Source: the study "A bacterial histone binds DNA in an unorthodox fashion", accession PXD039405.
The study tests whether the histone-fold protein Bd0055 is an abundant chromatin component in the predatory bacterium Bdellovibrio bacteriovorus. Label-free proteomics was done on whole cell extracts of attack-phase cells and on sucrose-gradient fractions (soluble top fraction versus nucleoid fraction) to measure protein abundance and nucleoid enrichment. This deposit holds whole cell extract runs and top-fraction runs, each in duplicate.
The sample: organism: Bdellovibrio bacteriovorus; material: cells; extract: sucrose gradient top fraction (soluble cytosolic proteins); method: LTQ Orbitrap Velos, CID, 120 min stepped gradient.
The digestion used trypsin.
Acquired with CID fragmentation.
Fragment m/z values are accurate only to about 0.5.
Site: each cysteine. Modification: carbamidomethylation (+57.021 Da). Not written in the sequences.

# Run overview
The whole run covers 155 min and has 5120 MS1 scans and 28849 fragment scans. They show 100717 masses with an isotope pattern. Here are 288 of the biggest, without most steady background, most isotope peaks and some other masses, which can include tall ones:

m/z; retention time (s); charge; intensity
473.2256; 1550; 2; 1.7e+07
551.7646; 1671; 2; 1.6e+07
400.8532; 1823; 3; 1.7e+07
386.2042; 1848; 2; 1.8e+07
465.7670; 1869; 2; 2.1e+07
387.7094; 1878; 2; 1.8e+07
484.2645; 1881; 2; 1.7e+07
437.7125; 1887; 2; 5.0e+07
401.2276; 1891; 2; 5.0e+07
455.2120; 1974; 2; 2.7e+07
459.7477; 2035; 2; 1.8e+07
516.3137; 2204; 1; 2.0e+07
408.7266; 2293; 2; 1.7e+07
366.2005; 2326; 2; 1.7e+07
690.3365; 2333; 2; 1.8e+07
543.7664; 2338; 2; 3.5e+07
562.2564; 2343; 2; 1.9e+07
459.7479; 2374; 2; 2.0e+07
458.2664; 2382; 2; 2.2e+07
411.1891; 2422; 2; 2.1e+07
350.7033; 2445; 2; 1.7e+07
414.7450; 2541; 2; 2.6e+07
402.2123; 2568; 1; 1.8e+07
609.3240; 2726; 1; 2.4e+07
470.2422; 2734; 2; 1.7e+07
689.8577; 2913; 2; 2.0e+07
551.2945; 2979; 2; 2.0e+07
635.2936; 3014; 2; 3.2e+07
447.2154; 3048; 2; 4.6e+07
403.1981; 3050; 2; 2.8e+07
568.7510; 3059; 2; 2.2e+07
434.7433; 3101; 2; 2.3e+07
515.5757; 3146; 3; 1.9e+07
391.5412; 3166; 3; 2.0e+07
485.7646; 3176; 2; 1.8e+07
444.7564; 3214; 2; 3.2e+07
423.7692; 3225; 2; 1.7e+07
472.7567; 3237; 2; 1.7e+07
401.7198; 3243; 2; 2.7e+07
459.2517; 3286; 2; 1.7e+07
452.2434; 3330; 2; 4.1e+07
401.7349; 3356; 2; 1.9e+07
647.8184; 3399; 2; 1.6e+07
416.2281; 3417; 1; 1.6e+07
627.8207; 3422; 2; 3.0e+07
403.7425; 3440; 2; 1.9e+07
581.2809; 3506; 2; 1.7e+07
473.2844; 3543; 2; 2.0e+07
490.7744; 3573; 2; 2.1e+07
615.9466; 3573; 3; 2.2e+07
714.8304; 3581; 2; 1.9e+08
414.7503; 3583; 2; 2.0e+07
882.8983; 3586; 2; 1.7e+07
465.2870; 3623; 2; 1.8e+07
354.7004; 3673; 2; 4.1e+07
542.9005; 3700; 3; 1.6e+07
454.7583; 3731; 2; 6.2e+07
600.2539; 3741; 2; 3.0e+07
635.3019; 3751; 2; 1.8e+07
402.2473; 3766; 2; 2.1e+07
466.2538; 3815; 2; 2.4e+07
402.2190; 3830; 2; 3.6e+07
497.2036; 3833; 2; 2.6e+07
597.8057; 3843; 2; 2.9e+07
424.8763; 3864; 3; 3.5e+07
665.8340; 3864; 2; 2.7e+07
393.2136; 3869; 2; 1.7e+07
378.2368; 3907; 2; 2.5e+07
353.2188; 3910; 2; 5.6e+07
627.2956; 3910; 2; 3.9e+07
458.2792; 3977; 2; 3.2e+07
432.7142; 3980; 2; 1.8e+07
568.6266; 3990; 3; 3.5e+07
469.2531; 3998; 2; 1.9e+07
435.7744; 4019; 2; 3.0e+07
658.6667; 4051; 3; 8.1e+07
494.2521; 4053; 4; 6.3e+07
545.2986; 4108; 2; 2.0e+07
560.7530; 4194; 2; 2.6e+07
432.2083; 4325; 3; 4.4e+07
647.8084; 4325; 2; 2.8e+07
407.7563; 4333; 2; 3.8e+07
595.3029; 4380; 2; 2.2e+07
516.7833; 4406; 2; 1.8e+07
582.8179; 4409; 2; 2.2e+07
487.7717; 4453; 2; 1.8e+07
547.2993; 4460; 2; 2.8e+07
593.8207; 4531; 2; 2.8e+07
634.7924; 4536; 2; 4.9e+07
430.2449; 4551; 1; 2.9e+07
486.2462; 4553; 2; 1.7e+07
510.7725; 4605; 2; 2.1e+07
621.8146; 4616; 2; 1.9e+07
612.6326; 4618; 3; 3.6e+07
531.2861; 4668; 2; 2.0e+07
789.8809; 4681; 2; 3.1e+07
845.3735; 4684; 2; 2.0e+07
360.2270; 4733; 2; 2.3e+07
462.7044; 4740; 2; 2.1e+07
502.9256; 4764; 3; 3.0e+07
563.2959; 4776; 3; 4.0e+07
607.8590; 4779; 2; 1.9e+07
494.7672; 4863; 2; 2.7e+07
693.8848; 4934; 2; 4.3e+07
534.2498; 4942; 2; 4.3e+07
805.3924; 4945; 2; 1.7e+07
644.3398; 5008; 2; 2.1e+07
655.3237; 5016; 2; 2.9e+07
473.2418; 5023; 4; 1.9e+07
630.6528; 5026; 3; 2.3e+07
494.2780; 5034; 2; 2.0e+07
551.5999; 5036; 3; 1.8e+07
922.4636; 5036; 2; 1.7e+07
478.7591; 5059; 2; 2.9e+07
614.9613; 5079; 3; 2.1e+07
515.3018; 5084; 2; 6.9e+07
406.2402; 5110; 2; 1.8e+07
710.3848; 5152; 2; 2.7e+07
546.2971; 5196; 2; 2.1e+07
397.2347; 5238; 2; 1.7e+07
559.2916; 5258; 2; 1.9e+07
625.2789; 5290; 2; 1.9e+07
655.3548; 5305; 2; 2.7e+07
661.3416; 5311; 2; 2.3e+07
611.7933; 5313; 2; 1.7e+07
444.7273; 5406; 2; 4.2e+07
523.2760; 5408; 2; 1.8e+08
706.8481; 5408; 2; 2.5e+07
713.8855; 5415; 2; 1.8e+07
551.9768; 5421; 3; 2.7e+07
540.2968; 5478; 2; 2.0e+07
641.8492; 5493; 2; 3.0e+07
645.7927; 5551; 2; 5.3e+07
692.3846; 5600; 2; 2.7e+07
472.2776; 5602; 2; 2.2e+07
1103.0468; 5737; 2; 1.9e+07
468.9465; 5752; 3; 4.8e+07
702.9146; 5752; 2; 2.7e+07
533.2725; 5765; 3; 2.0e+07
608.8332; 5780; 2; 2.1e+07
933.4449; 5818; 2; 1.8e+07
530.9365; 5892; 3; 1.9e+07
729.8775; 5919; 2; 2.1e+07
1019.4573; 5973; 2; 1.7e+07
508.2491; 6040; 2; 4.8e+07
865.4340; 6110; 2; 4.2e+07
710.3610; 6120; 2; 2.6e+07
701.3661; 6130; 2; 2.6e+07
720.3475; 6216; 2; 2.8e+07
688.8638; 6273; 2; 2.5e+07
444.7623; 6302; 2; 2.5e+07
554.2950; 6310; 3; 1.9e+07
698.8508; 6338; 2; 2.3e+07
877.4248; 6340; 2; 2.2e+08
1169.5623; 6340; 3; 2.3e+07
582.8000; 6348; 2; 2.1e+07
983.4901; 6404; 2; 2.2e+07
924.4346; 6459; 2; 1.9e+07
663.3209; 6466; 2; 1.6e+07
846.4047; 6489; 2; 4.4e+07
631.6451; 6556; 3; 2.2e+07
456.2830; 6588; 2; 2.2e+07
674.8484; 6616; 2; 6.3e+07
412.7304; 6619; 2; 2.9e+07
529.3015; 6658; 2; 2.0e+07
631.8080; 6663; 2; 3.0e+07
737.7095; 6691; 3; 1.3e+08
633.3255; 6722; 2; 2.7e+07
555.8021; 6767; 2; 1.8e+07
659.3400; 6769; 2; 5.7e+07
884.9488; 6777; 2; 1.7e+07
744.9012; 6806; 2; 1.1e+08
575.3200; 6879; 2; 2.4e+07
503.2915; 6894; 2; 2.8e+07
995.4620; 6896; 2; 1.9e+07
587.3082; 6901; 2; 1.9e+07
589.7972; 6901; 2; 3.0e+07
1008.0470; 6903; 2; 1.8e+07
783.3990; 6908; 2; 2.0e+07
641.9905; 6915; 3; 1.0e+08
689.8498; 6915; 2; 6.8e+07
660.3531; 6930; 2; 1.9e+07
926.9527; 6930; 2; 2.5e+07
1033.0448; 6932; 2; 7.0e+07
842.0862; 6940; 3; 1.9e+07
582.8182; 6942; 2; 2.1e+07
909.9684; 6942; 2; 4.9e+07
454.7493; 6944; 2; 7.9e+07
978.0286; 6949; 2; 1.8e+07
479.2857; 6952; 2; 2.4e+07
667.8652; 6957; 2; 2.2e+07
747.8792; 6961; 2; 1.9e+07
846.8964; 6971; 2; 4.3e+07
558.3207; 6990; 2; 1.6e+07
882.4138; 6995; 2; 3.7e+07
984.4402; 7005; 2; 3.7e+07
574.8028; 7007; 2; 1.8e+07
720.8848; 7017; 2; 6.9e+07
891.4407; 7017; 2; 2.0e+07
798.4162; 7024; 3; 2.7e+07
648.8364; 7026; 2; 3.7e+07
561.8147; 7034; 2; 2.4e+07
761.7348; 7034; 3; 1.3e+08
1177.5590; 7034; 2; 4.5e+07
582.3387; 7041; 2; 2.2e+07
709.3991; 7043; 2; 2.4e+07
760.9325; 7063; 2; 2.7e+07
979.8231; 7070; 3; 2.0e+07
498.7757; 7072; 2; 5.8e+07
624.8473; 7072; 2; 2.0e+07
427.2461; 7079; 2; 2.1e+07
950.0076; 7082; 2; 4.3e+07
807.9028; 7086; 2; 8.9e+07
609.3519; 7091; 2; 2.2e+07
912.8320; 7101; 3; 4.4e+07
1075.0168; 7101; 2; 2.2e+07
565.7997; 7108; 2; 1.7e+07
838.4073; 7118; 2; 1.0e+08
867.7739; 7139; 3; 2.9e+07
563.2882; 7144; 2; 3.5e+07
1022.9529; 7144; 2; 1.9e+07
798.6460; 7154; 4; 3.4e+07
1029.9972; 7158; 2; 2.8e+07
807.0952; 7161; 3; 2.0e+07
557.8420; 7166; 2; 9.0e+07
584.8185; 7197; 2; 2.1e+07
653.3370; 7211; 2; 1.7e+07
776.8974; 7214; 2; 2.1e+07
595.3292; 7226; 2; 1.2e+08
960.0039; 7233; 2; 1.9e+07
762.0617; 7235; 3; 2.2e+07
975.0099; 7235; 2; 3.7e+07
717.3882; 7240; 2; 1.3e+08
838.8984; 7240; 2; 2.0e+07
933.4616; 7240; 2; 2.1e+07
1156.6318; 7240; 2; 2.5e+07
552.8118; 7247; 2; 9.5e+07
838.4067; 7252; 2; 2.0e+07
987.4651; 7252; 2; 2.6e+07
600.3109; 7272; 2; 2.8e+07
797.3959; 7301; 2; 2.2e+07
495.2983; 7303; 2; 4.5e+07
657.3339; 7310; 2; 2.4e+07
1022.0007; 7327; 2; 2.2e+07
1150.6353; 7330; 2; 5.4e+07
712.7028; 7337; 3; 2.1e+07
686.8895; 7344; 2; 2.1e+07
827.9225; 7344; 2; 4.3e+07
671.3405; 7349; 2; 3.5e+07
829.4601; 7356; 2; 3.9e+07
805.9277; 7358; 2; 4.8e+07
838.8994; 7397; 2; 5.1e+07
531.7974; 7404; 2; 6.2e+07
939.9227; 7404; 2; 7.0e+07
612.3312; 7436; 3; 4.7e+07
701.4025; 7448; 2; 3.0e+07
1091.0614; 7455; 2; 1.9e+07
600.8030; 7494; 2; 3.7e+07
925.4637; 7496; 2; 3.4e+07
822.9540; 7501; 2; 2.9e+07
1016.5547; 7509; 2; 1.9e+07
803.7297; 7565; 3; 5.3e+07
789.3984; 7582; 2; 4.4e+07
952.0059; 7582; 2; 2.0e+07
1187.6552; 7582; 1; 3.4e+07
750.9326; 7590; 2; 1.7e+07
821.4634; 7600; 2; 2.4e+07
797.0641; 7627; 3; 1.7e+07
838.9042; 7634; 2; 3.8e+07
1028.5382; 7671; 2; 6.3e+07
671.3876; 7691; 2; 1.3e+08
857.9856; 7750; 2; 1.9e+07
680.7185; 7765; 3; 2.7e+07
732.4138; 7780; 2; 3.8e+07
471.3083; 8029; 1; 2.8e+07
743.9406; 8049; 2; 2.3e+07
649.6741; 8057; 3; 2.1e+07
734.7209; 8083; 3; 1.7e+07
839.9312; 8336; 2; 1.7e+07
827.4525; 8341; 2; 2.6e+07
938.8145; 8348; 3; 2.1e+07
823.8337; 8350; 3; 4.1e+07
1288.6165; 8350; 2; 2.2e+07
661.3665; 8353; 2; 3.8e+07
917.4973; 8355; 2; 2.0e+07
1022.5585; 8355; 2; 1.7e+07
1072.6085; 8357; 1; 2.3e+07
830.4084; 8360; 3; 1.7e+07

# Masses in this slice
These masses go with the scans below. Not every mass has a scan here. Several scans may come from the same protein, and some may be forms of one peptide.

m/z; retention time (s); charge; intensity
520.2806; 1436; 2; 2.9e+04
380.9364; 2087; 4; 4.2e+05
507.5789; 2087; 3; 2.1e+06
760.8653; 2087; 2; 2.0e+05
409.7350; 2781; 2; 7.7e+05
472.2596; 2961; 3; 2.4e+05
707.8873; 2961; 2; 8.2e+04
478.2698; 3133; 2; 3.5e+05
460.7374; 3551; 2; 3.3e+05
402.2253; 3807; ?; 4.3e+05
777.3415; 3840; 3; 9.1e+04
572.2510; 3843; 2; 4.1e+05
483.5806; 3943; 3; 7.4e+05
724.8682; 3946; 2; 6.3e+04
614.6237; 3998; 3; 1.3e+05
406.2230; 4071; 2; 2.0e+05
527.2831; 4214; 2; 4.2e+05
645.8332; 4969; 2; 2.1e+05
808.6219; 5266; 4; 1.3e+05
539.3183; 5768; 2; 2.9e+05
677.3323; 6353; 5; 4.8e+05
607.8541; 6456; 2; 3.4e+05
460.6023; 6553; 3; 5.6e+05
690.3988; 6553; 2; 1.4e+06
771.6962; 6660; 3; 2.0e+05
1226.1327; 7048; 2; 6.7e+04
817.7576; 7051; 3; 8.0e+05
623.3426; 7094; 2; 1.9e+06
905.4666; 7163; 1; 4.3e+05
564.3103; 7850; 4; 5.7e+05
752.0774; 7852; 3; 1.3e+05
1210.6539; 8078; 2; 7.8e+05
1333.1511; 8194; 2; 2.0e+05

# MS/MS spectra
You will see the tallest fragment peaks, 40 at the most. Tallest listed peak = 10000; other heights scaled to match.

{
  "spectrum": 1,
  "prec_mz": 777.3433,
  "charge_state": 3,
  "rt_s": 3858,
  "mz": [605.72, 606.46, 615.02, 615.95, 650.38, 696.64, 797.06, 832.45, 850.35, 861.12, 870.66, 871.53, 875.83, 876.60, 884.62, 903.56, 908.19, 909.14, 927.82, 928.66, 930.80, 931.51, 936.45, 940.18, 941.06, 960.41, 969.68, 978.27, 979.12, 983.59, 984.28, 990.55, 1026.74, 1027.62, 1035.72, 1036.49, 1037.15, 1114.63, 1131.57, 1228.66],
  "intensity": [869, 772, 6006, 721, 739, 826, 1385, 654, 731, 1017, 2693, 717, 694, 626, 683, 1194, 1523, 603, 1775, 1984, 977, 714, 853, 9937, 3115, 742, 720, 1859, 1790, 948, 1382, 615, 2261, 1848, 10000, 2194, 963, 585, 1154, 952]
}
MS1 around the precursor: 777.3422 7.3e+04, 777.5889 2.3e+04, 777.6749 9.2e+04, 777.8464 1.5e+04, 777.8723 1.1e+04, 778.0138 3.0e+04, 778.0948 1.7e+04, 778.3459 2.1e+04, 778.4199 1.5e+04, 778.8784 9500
Annotation: {"832.45": "y6", "903.56": "y7", "990.55": "y8", "696.64": "y12 2+", "797.06": "y14 2+", "870.66": "y15 2+", "927.82": "y16 2+", "978.27": "y17 2+", "1035.72": "y18 2+"}
Peptide matches:
- LM[Oxidation]NTDFNSTTAQSAYHNENR	0.90

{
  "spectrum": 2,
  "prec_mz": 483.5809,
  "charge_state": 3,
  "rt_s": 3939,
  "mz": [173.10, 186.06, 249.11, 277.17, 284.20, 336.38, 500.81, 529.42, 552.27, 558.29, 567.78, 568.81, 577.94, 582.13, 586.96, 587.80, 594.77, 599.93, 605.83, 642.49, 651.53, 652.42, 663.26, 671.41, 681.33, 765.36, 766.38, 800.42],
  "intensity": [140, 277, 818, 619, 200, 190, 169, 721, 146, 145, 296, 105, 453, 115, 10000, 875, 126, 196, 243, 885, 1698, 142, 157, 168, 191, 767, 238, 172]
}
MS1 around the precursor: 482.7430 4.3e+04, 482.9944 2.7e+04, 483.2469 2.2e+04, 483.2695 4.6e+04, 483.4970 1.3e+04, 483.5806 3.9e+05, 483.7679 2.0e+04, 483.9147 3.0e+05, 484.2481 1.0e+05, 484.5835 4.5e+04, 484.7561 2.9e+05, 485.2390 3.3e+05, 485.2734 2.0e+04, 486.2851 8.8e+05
Annotation: {"671.41": "y6", "529.42": "y10 2+", "586.96": "y11 2+", "651.53": "y12 2+", "277.17": "b2", "577.94": "y11-H2O 2+", "642.49": "y12-H2O 2+", "249.11": "a2"}
Peptide matches:
- FEN[Deamidated]GSIEIKPGEK	0.98

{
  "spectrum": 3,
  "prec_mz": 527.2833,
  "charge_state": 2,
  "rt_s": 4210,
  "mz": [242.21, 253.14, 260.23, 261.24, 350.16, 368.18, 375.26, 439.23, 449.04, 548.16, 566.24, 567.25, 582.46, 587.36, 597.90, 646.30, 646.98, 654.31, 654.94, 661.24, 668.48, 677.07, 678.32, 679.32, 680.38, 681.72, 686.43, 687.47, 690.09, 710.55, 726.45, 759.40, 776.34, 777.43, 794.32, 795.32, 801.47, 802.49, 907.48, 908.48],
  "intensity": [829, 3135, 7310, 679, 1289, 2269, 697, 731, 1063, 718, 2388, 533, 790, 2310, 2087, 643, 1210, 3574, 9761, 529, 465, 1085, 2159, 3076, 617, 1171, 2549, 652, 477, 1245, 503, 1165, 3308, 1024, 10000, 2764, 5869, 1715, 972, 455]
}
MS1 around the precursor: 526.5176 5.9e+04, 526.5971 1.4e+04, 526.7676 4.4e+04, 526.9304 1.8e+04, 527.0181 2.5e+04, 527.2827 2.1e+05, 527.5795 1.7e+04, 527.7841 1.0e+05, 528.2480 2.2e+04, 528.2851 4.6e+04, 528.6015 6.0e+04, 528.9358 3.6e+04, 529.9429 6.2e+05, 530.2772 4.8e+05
Annotation: {"260.23": "y2", "375.26": "y3", "587.36": "y5", "686.43": "y6", "801.47": "y7", "253.14": "b2", "368.18": "b3", "566.24": "b5", "679.32": "b6", "794.32": "b7", "907.48": "b8", "242.21": "y2-H2O", "668.48": "y6-H2O", "350.16": "b3-H2O", "548.16": "b5-H2O", "661.24": "b6-H2O", "776.34": "b7-H2O", "439.23": "a4", "567.25": "b5 M+1", "680.38": "b6 M+1", "687.47": "y6 M+1", "777.43": "b7-H2O M+1", "795.32": "b7 M+1", "802.49": "y7 M+1", "908.48": "b8 M+1"}
Peptide matches:
- DHDVVIDIK	0.99

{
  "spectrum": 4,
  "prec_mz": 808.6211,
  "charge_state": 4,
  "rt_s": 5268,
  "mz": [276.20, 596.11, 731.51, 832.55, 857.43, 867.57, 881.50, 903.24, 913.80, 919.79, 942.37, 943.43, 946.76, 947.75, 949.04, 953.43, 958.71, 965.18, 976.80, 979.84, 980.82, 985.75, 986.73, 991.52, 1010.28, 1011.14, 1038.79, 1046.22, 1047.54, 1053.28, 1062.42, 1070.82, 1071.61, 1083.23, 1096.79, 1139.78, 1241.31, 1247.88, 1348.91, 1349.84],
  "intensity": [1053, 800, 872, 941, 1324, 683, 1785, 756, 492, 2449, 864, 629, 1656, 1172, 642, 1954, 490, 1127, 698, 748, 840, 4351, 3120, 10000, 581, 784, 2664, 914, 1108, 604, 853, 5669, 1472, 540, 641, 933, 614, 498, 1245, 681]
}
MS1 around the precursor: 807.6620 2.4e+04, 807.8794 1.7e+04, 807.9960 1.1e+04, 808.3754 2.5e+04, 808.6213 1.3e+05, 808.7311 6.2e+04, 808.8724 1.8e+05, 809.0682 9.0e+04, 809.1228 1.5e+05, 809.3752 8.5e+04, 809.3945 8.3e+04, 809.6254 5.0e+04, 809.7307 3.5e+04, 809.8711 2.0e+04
Annotation: {"276.20": "y2", "596.11": "y10 2+", "867.57": "y14 2+", "903.24": "y15 2+", "946.76": "y16 2+", "1010.28": "y17 2+", "1046.22": "y18 2+", "1096.79": "y19 2+", "731.51": "y19 3+", "1247.88": "y22 2+", "881.50": "y23 3+", "919.79": "y24 3+", "953.43": "y25 3+", "991.52": "y26 3+"}
Peptide matches:
- LM[Oxidation]NTDFNSTTAQSAYHNENRLDLTSDTR	0.98

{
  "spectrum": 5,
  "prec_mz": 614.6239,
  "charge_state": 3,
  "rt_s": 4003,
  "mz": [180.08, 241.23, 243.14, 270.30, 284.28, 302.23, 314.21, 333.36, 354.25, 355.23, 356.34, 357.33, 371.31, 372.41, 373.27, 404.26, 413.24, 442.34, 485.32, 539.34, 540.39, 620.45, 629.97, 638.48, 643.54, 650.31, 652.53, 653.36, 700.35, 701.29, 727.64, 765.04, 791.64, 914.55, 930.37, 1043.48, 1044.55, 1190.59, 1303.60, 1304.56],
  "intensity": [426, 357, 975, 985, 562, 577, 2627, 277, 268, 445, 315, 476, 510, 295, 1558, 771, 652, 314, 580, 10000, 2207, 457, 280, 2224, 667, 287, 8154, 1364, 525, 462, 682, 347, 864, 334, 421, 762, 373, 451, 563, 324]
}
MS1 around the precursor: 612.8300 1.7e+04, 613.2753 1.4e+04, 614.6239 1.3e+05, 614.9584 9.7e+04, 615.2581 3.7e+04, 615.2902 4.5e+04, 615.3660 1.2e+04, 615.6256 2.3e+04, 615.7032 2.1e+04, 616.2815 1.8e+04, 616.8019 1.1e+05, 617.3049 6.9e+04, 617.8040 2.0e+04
Annotation: no ion series assigned
Peptide matches: no peptide assigned

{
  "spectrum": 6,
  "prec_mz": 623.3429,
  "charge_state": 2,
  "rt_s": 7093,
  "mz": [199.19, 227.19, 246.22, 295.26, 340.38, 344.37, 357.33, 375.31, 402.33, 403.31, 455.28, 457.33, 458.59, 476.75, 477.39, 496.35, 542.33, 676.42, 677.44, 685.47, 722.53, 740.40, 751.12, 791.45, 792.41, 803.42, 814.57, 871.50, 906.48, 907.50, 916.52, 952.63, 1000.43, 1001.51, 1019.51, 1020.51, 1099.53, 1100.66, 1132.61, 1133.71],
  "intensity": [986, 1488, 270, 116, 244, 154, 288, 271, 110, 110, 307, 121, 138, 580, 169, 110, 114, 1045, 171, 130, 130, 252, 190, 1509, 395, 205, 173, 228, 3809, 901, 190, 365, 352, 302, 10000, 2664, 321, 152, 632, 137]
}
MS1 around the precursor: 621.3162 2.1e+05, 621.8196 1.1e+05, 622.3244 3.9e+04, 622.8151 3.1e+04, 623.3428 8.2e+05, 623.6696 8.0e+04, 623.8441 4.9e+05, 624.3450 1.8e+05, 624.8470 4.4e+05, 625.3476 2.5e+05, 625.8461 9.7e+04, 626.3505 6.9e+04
Annotation: {"246.22": "y2", "375.31": "y3", "676.42": "y6", "791.45": "y7", "906.48": "y8", "1019.51": "y9", "1132.61": "y10", "227.19": "b2", "340.38": "b3", "455.28": "b4", "740.40": "b7", "871.50": "b8", "1000.43": "b9", "1099.53": "b10", "357.33": "y3-H2O", "199.19": "a2", "677.44": "y6 M+1", "792.41": "y7 M+1", "907.50": "y8 M+1", "1020.51": "y9 M+1", "1100.66": "b10 M+1", "1133.71": "y10 M+1"}
Peptide matches:
- ILLDDGLMEVK	0.99

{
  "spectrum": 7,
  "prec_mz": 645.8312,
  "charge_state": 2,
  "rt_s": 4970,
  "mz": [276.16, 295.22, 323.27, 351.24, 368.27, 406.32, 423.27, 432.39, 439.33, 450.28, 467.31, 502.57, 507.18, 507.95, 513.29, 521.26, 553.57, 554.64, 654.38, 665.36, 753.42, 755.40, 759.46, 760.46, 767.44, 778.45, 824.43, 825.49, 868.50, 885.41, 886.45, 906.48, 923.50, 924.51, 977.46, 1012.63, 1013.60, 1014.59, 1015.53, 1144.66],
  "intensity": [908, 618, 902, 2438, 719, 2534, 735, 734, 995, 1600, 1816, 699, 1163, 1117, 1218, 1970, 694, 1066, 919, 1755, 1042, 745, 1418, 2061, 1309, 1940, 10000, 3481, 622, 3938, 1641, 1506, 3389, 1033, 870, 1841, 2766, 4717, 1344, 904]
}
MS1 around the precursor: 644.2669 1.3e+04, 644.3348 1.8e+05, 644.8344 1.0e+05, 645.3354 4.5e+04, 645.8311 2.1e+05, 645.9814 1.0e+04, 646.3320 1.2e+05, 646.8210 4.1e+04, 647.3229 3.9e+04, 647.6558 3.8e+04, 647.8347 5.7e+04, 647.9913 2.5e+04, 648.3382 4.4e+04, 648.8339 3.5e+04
Annotation: no ion series assigned
Peptide matches: no reliable match

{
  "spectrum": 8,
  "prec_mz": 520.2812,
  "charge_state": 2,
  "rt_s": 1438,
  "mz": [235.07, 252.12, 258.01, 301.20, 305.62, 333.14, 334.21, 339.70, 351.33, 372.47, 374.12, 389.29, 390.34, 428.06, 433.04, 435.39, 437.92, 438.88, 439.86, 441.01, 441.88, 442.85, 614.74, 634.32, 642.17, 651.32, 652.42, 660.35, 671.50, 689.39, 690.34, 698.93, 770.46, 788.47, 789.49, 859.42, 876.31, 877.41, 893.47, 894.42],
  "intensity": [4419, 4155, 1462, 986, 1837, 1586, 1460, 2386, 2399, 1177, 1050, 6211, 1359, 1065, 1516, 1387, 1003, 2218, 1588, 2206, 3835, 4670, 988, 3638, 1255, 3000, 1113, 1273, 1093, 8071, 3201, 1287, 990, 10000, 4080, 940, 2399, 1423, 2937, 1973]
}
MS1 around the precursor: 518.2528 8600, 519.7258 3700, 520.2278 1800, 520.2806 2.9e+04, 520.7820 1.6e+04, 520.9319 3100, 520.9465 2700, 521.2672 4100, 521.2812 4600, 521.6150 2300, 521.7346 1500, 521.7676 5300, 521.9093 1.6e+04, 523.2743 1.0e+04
Annotation: no ion series assigned
Peptide matches: no peptide assigned

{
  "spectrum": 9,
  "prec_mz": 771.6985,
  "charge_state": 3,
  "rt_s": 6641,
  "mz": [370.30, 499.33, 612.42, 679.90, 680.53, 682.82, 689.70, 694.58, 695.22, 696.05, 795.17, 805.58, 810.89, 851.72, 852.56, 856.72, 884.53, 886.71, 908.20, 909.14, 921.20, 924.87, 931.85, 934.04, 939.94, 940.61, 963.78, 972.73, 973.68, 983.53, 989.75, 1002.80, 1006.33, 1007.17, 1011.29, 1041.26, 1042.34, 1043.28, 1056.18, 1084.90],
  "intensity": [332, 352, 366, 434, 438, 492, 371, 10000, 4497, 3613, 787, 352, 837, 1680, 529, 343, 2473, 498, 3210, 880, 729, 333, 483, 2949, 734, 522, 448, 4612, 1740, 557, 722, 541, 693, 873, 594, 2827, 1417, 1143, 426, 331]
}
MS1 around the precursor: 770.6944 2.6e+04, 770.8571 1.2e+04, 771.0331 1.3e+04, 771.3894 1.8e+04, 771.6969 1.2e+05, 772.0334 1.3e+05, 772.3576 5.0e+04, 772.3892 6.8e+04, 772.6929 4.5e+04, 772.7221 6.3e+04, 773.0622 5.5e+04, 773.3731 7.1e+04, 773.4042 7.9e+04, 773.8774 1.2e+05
Annotation: {"679.90": "y10 2+", "795.17": "y12 2+", "851.72": "y13 2+", "908.20": "y14 2+", "972.73": "y15 2+", "1041.26": "y16 2+", "694.58": "y16 3+", "370.30": "b3", "499.33": "b4", "612.42": "b5", "921.20": "b15 2+"}
Peptide matches:
- TMHEIITEVERNEEEYYK	0.99

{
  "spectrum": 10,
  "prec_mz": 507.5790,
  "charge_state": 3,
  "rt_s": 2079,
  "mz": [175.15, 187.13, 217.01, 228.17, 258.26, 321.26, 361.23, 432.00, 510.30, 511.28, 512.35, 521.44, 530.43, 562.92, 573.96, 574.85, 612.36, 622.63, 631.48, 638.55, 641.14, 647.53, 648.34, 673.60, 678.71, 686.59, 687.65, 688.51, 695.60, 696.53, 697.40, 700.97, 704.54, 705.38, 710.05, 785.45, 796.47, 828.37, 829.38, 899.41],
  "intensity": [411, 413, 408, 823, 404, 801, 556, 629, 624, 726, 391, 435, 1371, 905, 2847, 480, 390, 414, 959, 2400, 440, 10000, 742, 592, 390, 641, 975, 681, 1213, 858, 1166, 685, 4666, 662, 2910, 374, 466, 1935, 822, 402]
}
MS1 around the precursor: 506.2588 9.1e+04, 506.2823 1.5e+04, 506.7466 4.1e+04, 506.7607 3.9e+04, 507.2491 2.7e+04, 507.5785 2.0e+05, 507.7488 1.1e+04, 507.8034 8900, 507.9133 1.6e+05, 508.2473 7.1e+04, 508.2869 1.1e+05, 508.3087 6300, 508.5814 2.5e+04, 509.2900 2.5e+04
Annotation: {"641.14": "y5", "321.26": "y5 2+", "530.43": "y9 2+", "573.96": "y10 2+", "647.53": "y11 2+", "704.54": "y12 2+", "228.17": "b2", "562.92": "b10 2+", "631.48": "b11 2+", "687.65": "b12 2+", "695.60": "y12-H2O 2+"}
Peptide matches:
- LNFSHGSHEDHLK	0.99

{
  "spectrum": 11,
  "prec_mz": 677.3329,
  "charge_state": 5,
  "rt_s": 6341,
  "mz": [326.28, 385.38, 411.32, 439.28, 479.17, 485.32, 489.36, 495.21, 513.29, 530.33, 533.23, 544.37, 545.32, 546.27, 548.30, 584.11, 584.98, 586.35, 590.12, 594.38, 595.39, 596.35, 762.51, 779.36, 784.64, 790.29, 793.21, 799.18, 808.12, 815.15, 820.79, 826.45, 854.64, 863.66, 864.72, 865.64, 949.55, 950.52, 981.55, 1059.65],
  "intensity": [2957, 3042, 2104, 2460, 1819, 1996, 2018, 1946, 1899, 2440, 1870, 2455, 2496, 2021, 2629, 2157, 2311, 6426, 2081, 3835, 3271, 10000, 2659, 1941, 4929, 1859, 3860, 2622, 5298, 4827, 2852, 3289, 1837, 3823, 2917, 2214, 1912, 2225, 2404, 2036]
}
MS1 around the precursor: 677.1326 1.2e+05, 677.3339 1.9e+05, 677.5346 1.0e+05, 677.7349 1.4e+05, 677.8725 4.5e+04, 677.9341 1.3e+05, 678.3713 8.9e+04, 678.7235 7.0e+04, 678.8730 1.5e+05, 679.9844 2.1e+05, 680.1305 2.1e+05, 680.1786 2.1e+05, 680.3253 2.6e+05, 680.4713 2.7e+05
Annotation: no ion series assigned
Peptide matches: none found

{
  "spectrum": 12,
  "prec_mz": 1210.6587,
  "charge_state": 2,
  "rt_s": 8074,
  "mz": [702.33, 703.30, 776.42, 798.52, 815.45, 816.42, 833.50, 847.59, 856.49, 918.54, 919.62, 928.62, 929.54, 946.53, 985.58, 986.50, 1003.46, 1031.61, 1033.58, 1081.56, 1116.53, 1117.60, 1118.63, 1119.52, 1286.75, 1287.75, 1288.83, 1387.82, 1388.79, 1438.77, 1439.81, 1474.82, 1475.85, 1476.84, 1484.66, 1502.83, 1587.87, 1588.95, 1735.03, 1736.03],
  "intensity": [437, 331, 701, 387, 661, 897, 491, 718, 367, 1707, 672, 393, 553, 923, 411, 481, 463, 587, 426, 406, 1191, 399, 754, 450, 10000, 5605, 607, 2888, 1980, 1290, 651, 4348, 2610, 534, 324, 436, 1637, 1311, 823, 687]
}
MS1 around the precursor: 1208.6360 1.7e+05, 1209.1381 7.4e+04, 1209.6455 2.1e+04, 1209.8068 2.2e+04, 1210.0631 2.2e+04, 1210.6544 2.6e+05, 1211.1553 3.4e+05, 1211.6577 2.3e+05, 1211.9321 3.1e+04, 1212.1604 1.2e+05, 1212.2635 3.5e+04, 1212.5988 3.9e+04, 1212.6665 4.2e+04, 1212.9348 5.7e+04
Annotation: {"776.42": "y8", "847.59": "y9", "918.54": "y10", "1031.61": "y11", "1118.63": "y12", "1286.75": "y14", "1387.82": "y15", "1474.82": "y16", "1587.87": "y17", "1735.03": "y18", "833.50": "b7", "946.53": "b8", "1033.58": "b9", "1502.83": "b14", "815.45": "b7-H2O", "816.42": "b7-NH3", "928.62": "b8-H2O", "929.54": "b8-NH3", "1116.53": "b10-H2O", "1484.66": "b14-H2O", "919.62": "y10 M+1", "1119.52": "y12 M+1", "1287.75": "y14 M+1", "1388.79": "y15 M+1", "1475.85": "y16 M+1", "1588.95": "y17 M+1", "1736.03": "y18 M+1"}
Peptide matches:
- ISLENEFLSTPASIAASASLSALK	0.90

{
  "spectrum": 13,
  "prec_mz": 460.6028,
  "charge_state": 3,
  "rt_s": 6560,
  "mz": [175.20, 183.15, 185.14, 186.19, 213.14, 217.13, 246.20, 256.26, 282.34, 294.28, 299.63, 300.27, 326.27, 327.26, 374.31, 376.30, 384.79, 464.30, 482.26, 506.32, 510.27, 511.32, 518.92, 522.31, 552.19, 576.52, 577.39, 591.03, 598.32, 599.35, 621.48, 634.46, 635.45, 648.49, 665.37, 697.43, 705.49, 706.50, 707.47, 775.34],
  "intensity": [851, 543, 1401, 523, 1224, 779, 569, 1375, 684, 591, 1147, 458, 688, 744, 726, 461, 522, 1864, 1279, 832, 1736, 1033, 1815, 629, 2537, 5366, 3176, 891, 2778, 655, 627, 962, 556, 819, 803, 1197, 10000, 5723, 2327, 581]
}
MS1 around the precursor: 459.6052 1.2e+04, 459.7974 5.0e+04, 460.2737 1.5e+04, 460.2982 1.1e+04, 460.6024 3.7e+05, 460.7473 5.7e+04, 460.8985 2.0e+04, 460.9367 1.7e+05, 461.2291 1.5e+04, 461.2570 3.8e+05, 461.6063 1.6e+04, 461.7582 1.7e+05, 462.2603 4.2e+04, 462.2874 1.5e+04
Annotation: {"374.31": "y4", "256.26": "y5 2+", "598.32": "y6", "299.63": "y6 2+", "697.43": "y7", "518.92": "y10 2+", "576.52": "y11 2+", "384.79": "y11 3+", "326.27": "b3-H2O", "552.19": "b5-H2O", "665.37": "b6-H2O", "599.35": "y6 M+1"}
Peptide matches:
- EVDLLLVSHGLGK	0.99

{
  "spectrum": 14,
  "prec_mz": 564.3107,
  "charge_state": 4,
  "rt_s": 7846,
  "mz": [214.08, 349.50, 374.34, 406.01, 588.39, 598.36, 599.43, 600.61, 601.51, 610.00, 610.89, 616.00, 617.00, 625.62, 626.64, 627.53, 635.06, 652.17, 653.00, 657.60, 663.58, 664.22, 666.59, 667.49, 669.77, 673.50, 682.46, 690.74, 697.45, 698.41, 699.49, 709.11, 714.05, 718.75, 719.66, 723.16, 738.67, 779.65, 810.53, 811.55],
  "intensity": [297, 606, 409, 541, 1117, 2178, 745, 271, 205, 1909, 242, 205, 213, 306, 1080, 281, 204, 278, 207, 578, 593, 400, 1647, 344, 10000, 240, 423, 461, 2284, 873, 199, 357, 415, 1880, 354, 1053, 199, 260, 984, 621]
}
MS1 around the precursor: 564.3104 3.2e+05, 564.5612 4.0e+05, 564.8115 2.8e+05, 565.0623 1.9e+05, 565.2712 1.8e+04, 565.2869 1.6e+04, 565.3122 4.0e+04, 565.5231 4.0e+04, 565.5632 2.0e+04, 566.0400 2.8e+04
Against scan 13, the neutral mass is about 874.43 Da heavier. Recurring here: that scan's y4, y6 and y7.
Annotation: {"374.34": "y4", "598.36": "y6", "697.45": "y7", "810.53": "y8", "669.77": "y18 3+", "718.75": "y19 3+", "610.00": "b10 2+", "666.59": "b11 2+", "723.16": "b12 2+", "779.65": "b13 2+", "588.39": "y16 3+ or b5-H2O", "599.43": "y6 M+1", "698.41": "y7 M+1", "811.55": "y8 M+1"}
Peptide matches:
- TM[Oxidation]EDILREVDLLLVSHGLGK	0.99

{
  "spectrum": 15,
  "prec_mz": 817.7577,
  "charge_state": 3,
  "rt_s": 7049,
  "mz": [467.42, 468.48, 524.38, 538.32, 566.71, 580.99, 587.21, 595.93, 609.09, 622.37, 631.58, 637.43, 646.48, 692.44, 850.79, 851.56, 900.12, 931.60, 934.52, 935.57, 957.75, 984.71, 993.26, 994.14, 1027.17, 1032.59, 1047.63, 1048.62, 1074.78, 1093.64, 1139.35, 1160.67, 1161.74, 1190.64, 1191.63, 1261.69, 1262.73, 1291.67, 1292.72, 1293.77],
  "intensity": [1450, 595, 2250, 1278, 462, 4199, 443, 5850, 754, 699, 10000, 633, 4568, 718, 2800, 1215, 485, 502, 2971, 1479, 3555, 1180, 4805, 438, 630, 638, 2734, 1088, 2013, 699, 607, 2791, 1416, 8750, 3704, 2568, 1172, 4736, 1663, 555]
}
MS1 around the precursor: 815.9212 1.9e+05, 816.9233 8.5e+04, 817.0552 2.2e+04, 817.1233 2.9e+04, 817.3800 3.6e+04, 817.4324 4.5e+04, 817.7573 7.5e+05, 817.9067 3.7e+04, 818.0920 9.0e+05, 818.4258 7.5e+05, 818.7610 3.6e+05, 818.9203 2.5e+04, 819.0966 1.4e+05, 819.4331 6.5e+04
Annotation: {"467.42": "y3", "538.32": "y4", "637.43": "y5", "1093.64": "y9", "1190.64": "y10", "595.93": "y10 2+", "1291.67": "y11", "646.48": "y11 2+", "692.44": "b6", "934.52": "b8", "1047.63": "b9", "524.38": "b9 2+", "1160.67": "b10", "580.99": "b10 2+", "1261.69": "b11", "631.58": "b11 2+", "850.79": "b15 2+", "957.75": "b17 2+", "993.26": "b18 2+", "1074.78": "b19 2+", "1139.35": "b20 2+", "622.37": "b11-H2O 2+", "468.48": "y3 M+1", "935.57": "b8 M+1", "1048.62": "b9 M+1", "1161.74": "b10 M+1", "1191.63": "y10 M+1", "1262.73": "b11 M+1", "1292.72": "y11 M+1"}
Peptide matches:
- HNITPEIELITPDQVNVAYER	0.99

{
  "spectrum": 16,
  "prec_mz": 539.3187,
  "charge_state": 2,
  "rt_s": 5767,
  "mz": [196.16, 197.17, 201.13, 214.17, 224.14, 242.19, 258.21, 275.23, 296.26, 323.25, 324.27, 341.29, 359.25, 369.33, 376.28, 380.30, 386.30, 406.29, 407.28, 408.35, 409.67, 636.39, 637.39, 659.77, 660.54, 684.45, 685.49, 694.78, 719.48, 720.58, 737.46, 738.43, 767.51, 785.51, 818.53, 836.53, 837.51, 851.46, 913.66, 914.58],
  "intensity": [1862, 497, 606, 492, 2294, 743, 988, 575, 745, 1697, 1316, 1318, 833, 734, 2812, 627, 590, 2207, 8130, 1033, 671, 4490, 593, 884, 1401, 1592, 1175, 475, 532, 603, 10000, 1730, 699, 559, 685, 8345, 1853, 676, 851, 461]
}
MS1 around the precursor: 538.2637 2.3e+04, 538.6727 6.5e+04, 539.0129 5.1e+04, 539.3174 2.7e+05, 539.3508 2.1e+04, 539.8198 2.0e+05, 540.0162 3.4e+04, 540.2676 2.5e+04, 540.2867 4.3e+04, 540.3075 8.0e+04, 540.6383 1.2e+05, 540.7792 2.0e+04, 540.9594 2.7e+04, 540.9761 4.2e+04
Annotation: {"275.23": "y2", "376.28": "y3", "636.39": "y5", "737.46": "y6", "369.33": "y6 2+", "836.53": "y7", "242.19": "b2", "341.29": "b3", "258.21": "y2-NH3", "359.25": "y3-NH3", "719.48": "y6-H2O", "818.53": "y7-H2O", "224.14": "b2-H2O", "323.25": "b3-H2O", "684.45": "b6-H2O", "785.51": "b7-H2O", "214.17": "a2", "637.39": "y5 M+1", "738.43": "y6 M+1", "837.51": "y7 M+1"}
Peptide matches:
- QLVTIFTQK	0.99

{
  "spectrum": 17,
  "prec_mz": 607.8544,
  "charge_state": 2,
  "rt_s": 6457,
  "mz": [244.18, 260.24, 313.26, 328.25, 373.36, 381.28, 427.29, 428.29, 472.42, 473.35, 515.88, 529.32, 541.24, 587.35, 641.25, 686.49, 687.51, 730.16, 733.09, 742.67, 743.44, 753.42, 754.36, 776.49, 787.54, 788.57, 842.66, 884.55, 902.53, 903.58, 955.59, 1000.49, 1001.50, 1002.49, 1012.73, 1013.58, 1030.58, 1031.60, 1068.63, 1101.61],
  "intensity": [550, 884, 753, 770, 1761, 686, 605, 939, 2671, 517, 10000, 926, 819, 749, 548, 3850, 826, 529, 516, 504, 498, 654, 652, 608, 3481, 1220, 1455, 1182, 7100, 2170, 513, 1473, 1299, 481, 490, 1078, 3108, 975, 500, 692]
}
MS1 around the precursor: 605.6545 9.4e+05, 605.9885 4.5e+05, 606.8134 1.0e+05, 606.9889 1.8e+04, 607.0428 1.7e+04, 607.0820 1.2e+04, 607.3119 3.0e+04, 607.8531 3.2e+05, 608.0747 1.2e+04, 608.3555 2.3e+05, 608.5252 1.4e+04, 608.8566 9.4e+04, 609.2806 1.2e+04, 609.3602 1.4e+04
Annotation: {"260.24": "y2", "373.36": "y3", "472.42": "y4", "587.35": "y5", "686.49": "y6", "787.54": "y7", "902.53": "y8", "1030.58": "y9", "515.88": "y9 2+", "1101.61": "y10", "313.26": "b3", "428.29": "b4", "529.32": "b5", "743.44": "b7", "842.66": "b8", "955.59": "b9", "1068.63": "b10", "884.55": "y8-H2O", "1012.73": "y9-H2O", "1013.58": "y9-NH3", "473.35": "y4 M+1", "687.51": "y6 M+1", "788.57": "y7 M+1", "903.58": "y8 M+1", "1031.60": "y9 M+1"}
Peptide matches:
- LAQDTVDVLLK	0.99

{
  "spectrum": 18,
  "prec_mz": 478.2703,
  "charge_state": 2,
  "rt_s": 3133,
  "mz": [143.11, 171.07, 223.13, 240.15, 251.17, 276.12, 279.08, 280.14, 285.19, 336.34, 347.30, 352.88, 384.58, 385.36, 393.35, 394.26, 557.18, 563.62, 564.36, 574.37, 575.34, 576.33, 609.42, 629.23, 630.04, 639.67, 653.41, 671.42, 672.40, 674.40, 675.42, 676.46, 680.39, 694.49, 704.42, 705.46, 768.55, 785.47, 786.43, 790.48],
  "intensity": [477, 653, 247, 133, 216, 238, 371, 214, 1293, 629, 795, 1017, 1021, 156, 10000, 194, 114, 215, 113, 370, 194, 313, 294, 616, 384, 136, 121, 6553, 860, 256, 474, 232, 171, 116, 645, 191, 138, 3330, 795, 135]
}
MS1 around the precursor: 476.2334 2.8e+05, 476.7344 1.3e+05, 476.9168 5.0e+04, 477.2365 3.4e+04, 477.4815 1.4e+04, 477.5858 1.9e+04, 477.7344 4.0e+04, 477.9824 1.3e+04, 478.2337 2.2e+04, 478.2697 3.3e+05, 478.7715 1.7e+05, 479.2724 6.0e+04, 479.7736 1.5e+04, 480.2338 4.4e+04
Annotation: {"276.12": "y2", "347.30": "y3", "574.37": "y5", "671.42": "y6", "336.34": "y6 2+", "785.47": "y7", "393.35": "y7 2+", "171.07": "b2", "285.19": "b3", "609.42": "b6", "680.39": "b7", "653.41": "y6-H2O", "384.58": "y7-H2O 2+", "143.11": "a2", "672.40": "y6 M+1", "786.43": "y7 M+1"}
Peptide matches:
- GINPNIATR	0.99

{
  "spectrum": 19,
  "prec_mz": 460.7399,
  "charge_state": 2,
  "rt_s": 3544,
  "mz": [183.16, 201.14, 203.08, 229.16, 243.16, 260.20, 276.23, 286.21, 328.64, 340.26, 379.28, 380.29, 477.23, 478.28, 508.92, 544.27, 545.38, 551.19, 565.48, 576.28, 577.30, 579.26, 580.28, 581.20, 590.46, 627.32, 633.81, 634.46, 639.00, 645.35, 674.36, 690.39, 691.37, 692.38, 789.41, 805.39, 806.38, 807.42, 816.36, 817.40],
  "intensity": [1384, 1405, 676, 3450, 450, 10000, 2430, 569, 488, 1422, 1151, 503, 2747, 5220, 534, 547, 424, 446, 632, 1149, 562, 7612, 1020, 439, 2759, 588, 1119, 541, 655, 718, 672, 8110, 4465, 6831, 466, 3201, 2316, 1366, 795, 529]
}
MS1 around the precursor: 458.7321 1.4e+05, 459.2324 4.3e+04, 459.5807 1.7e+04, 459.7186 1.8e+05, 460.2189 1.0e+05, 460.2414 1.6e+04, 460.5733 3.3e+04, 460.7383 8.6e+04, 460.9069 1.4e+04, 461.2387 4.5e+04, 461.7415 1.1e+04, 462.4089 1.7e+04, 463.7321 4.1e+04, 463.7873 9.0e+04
Annotation: {"276.23": "y2", "478.28": "y4", "579.26": "y5", "692.38": "y6", "807.42": "y7", "229.16": "b2", "645.35": "b6", "674.36": "y6-H2O", "789.41": "y7-H2O", "627.32": "b6-H2O", "201.14": "a2", "580.28": "y5 M+1"}
Peptide matches:
- LDLTSDTR	0.99

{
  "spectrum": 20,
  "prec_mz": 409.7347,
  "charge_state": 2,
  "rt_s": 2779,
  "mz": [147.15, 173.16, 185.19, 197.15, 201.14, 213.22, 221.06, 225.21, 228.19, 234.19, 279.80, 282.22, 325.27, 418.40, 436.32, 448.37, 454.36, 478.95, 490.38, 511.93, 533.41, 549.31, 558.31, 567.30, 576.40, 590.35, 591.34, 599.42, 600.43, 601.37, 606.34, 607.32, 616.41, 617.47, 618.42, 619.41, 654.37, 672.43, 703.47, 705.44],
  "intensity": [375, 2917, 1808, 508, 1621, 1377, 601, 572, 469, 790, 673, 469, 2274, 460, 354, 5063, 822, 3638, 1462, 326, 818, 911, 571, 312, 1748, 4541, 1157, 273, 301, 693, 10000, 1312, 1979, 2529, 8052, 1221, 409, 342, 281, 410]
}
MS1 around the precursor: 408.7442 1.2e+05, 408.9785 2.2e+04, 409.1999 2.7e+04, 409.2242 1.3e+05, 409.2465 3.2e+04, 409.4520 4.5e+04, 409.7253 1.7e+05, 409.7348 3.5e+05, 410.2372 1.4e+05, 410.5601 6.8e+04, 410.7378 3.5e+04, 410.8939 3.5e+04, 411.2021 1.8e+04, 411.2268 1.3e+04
Annotation: {"147.15": "y1", "490.38": "y4", "618.42": "y5", "705.44": "y6", "201.14": "b2", "672.43": "b6", "600.43": "y5-H2O", "601.37": "y5-NH3", "654.37": "b6-H2O", "173.16": "a2", "619.41": "y5 M+1"}
Peptide matches:
- ISKDDLK	0.60
- SLQELTK	0.15
- ELGATLSK	0.10
More than one peptide fits the precursor and some of the fragments.

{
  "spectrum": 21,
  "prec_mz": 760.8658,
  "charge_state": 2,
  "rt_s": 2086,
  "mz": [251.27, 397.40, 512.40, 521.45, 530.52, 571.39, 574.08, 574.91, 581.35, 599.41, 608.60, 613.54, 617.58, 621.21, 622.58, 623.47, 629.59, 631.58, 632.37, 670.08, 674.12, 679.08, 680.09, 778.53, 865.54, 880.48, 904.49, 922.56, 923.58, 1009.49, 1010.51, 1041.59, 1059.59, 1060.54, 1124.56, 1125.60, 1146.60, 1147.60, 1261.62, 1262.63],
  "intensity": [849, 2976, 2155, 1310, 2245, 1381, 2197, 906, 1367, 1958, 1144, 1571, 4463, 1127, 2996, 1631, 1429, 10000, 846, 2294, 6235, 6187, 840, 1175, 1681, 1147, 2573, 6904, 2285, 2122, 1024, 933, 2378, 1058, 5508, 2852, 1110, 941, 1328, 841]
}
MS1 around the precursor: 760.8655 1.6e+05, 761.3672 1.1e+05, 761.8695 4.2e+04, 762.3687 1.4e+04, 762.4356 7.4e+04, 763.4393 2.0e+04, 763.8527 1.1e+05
The same neutral mass as scan 10, at another charge and at about the same time. Recurring here: scan 10's b11 2+, y9 2+ and y10 2+.
Annotation: {"397.40": "y3", "512.40": "y4", "778.53": "y6", "865.54": "y7", "922.56": "y8", "1059.59": "y9", "530.52": "y9 2+", "1146.60": "y10", "574.08": "y10 2+", "599.41": "b5", "880.48": "b8", "1009.49": "b9", "1124.56": "b10", "1261.62": "b11", "631.58": "b11 2+", "904.49": "y8-H2O", "1041.59": "y9-H2O", "521.45": "y9-H2O 2+", "581.35": "b5-H2O", "679.08": "b12-H2O 2+", "571.39": "a5", "923.58": "y8 M+1", "1010.51": "b9 M+1", "1060.54": "y9 M+1", "1125.60": "b10 M+1", "1147.60": "y10 M+1", "1262.63": "b11 M+1"}
Peptide matches:
- LNFSHGSHEDHLK	0.99

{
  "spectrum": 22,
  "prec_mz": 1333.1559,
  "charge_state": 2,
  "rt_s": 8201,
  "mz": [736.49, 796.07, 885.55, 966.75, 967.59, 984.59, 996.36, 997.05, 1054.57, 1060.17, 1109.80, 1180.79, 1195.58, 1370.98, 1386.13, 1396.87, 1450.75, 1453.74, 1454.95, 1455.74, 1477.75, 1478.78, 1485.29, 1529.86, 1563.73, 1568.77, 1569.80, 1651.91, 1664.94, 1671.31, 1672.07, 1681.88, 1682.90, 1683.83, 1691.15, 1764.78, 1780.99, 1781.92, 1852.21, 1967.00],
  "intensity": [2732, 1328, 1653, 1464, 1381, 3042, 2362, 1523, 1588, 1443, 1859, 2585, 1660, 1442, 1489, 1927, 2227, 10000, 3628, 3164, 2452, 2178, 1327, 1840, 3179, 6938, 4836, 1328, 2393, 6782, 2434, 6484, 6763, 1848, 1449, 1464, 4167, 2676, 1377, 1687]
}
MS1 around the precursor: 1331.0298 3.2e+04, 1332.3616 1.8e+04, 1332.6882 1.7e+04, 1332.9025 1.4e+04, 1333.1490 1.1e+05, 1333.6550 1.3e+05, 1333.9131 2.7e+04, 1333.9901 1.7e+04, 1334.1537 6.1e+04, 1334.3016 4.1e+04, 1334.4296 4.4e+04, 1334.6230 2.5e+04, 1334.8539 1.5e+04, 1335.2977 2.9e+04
Annotation: {"736.49": "y8", "1109.80": "y11", "1180.79": "y12", "1396.87": "y14", "1453.74": "y15", "1568.77": "y16", "1681.88": "y17", "1780.99": "y18", "885.55": "b9", "984.59": "b10", "1664.94": "y17-NH3", "1195.58": "b12-NH3", "1651.91": "b17-H2O", "1569.80": "y16 M+1", "1682.90": "y17 M+1", "1781.92": "y18 M+1"}
Peptide matches:
- AEITDVANAVLDGTDALM[Oxidation]LSAESASGK	0.90

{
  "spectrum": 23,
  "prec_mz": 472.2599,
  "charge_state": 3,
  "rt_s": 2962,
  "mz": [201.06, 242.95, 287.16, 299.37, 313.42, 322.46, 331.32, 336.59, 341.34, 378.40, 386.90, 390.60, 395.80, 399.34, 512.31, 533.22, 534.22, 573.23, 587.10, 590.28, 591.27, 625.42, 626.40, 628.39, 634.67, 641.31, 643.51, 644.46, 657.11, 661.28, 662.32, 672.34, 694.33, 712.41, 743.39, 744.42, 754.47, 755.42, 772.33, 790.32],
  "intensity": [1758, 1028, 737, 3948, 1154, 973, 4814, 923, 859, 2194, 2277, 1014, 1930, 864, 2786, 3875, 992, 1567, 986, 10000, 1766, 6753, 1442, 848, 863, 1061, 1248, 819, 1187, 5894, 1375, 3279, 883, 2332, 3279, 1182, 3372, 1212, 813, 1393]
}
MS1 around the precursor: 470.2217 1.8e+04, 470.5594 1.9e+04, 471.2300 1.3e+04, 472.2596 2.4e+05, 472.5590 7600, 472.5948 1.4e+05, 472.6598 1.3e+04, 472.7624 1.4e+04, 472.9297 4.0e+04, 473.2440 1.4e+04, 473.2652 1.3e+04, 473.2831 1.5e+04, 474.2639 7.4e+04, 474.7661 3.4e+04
Annotation: {"533.22": "y5", "590.28": "y6", "661.28": "y7", "331.32": "y7 2+", "790.32": "y8", "395.80": "y8 2+", "399.34": "b3", "512.31": "b4", "625.42": "b5", "313.42": "b5 2+", "754.47": "b6", "772.33": "y8-H2O", "573.23": "y11 2+ or y6-NH3", "534.22": "y5 M+1", "591.27": "y6 M+1", "626.40": "b5 M+1", "662.32": "y7 M+1", "755.42": "b6 M+1"}
Peptide matches:
- LRELIEAGNSNAK	0.99

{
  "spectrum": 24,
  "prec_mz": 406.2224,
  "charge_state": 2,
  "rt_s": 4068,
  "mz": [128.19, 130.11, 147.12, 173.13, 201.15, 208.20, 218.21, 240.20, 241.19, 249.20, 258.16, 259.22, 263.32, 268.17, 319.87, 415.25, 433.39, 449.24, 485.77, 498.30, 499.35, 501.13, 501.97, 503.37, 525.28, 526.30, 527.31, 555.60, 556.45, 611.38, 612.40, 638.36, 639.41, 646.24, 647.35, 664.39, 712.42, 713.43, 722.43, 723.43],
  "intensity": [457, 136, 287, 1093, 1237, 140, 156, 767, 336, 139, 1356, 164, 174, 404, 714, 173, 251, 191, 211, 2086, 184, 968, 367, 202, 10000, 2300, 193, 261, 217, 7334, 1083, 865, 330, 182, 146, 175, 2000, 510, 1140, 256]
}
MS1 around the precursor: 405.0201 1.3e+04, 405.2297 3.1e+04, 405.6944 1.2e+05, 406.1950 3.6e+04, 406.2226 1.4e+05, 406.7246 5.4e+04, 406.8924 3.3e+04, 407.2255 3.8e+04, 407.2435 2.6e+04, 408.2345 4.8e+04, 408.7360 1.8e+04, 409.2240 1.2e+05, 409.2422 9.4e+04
Annotation: {"147.12": "y1", "498.30": "y4", "611.38": "y5", "712.42": "y6", "201.15": "b2", "173.13": "a2", "499.35": "y4 M+1", "612.40": "y5 M+1", "713.43": "y6 M+1"}
Peptide matches:
- VTIYGMK	0.95

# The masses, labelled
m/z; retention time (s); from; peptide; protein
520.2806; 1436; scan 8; unassigned; -
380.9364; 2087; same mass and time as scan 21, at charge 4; LNFSHGSHEDHLK; pykA
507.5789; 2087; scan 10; LNFSHGSHEDHLK; pykA
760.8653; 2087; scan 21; LNFSHGSHEDHLK; pykA
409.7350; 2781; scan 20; ISKDDLK (uncertain); -
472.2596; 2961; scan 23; LRELIEAGNSNAK; pykA
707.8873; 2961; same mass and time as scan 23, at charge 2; LRELIEAGNSNAK; pykA
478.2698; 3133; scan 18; GINPNIATR; General secretory pathway protein K (Q6MMN9)
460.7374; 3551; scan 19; LDLTSDTR; Uncharacterized protein (Q6MR80)
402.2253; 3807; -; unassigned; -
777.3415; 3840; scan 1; LM[Oxidation]NTDFNSTTAQSAYHNENR; Uncharacterized protein (Q6MR80)
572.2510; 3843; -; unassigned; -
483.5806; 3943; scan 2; FEN[Deamidated]GSIEIKPGEK; pykA
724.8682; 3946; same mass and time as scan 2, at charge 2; FEN[Deamidated]GSIEIKPGEK; pykA
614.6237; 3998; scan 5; unassigned; -
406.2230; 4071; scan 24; VTIYGMK; General secretory pathway protein K (Q6MMN9)
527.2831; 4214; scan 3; DHDVVIDIK; adhA
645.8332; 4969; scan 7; unassigned; -
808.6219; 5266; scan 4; LM[Oxidation]NTDFNSTTAQSAYHNENRLDLTSDTR; Uncharacterized protein (Q6MR80)
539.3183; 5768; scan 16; QLVTIFTQK; General secretory pathway protein K (Q6MMN9)
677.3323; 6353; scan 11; unassigned; -
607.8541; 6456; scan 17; LAQDTVDVLLK; Uncharacterized protein (Q6ML85)
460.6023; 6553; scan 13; EVDLLLVSHGLGK; pykA
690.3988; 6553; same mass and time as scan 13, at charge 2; EVDLLLVSHGLGK; pykA
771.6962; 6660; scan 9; TMHEIITEVERNEEEYYK; pykA
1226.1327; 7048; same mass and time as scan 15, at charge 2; HNITPEIELITPDQVNVAYER; adhA
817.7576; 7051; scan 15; HNITPEIELITPDQVNVAYER; adhA
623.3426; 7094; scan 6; ILLDDGLMEVK; pykA
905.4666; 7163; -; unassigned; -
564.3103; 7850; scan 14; TM[Oxidation]EDILREVDLLLVSHGLGK; pykA
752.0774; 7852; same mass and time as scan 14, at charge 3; TM[Oxidation]EDILREVDLLLVSHGLGK; pykA
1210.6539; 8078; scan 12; ISLENEFLSTPASIAASASLSALK; pykA
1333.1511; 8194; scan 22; AEITDVANAVLDGTDALM[Oxidation]LSAESASGK; pykA

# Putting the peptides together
- Scans 1, 4 and 19: 3 peptides of Uncharacterized protein (Bd0217, Q6MR80). These scans cover residues 69-96 of its 190 residues.
- Scans 2, 6, 9, 10, 12, 13, 14, 21, 22 and 23: 9 peptides of Pyruvate kinase (pykA, Q6MLB5). These scans cover residues 36-48, 80-92, 124-134, 204-216, 293-319, 327-368 and 425-444 of its 495 residues.
- Scans 3 and 15: 2 peptides of NADP-dependent alcohol dehydrogenase (adhA, Q6MPF5). These scans cover residues 28-36 and 311-331 of its 348 residues.
- Scans 16, 18 and 24: 3 peptides of General secretory pathway protein K (Bd1587, Q6MMN9). These scans cover residues 141-149 and 234-249 of its 411 residues.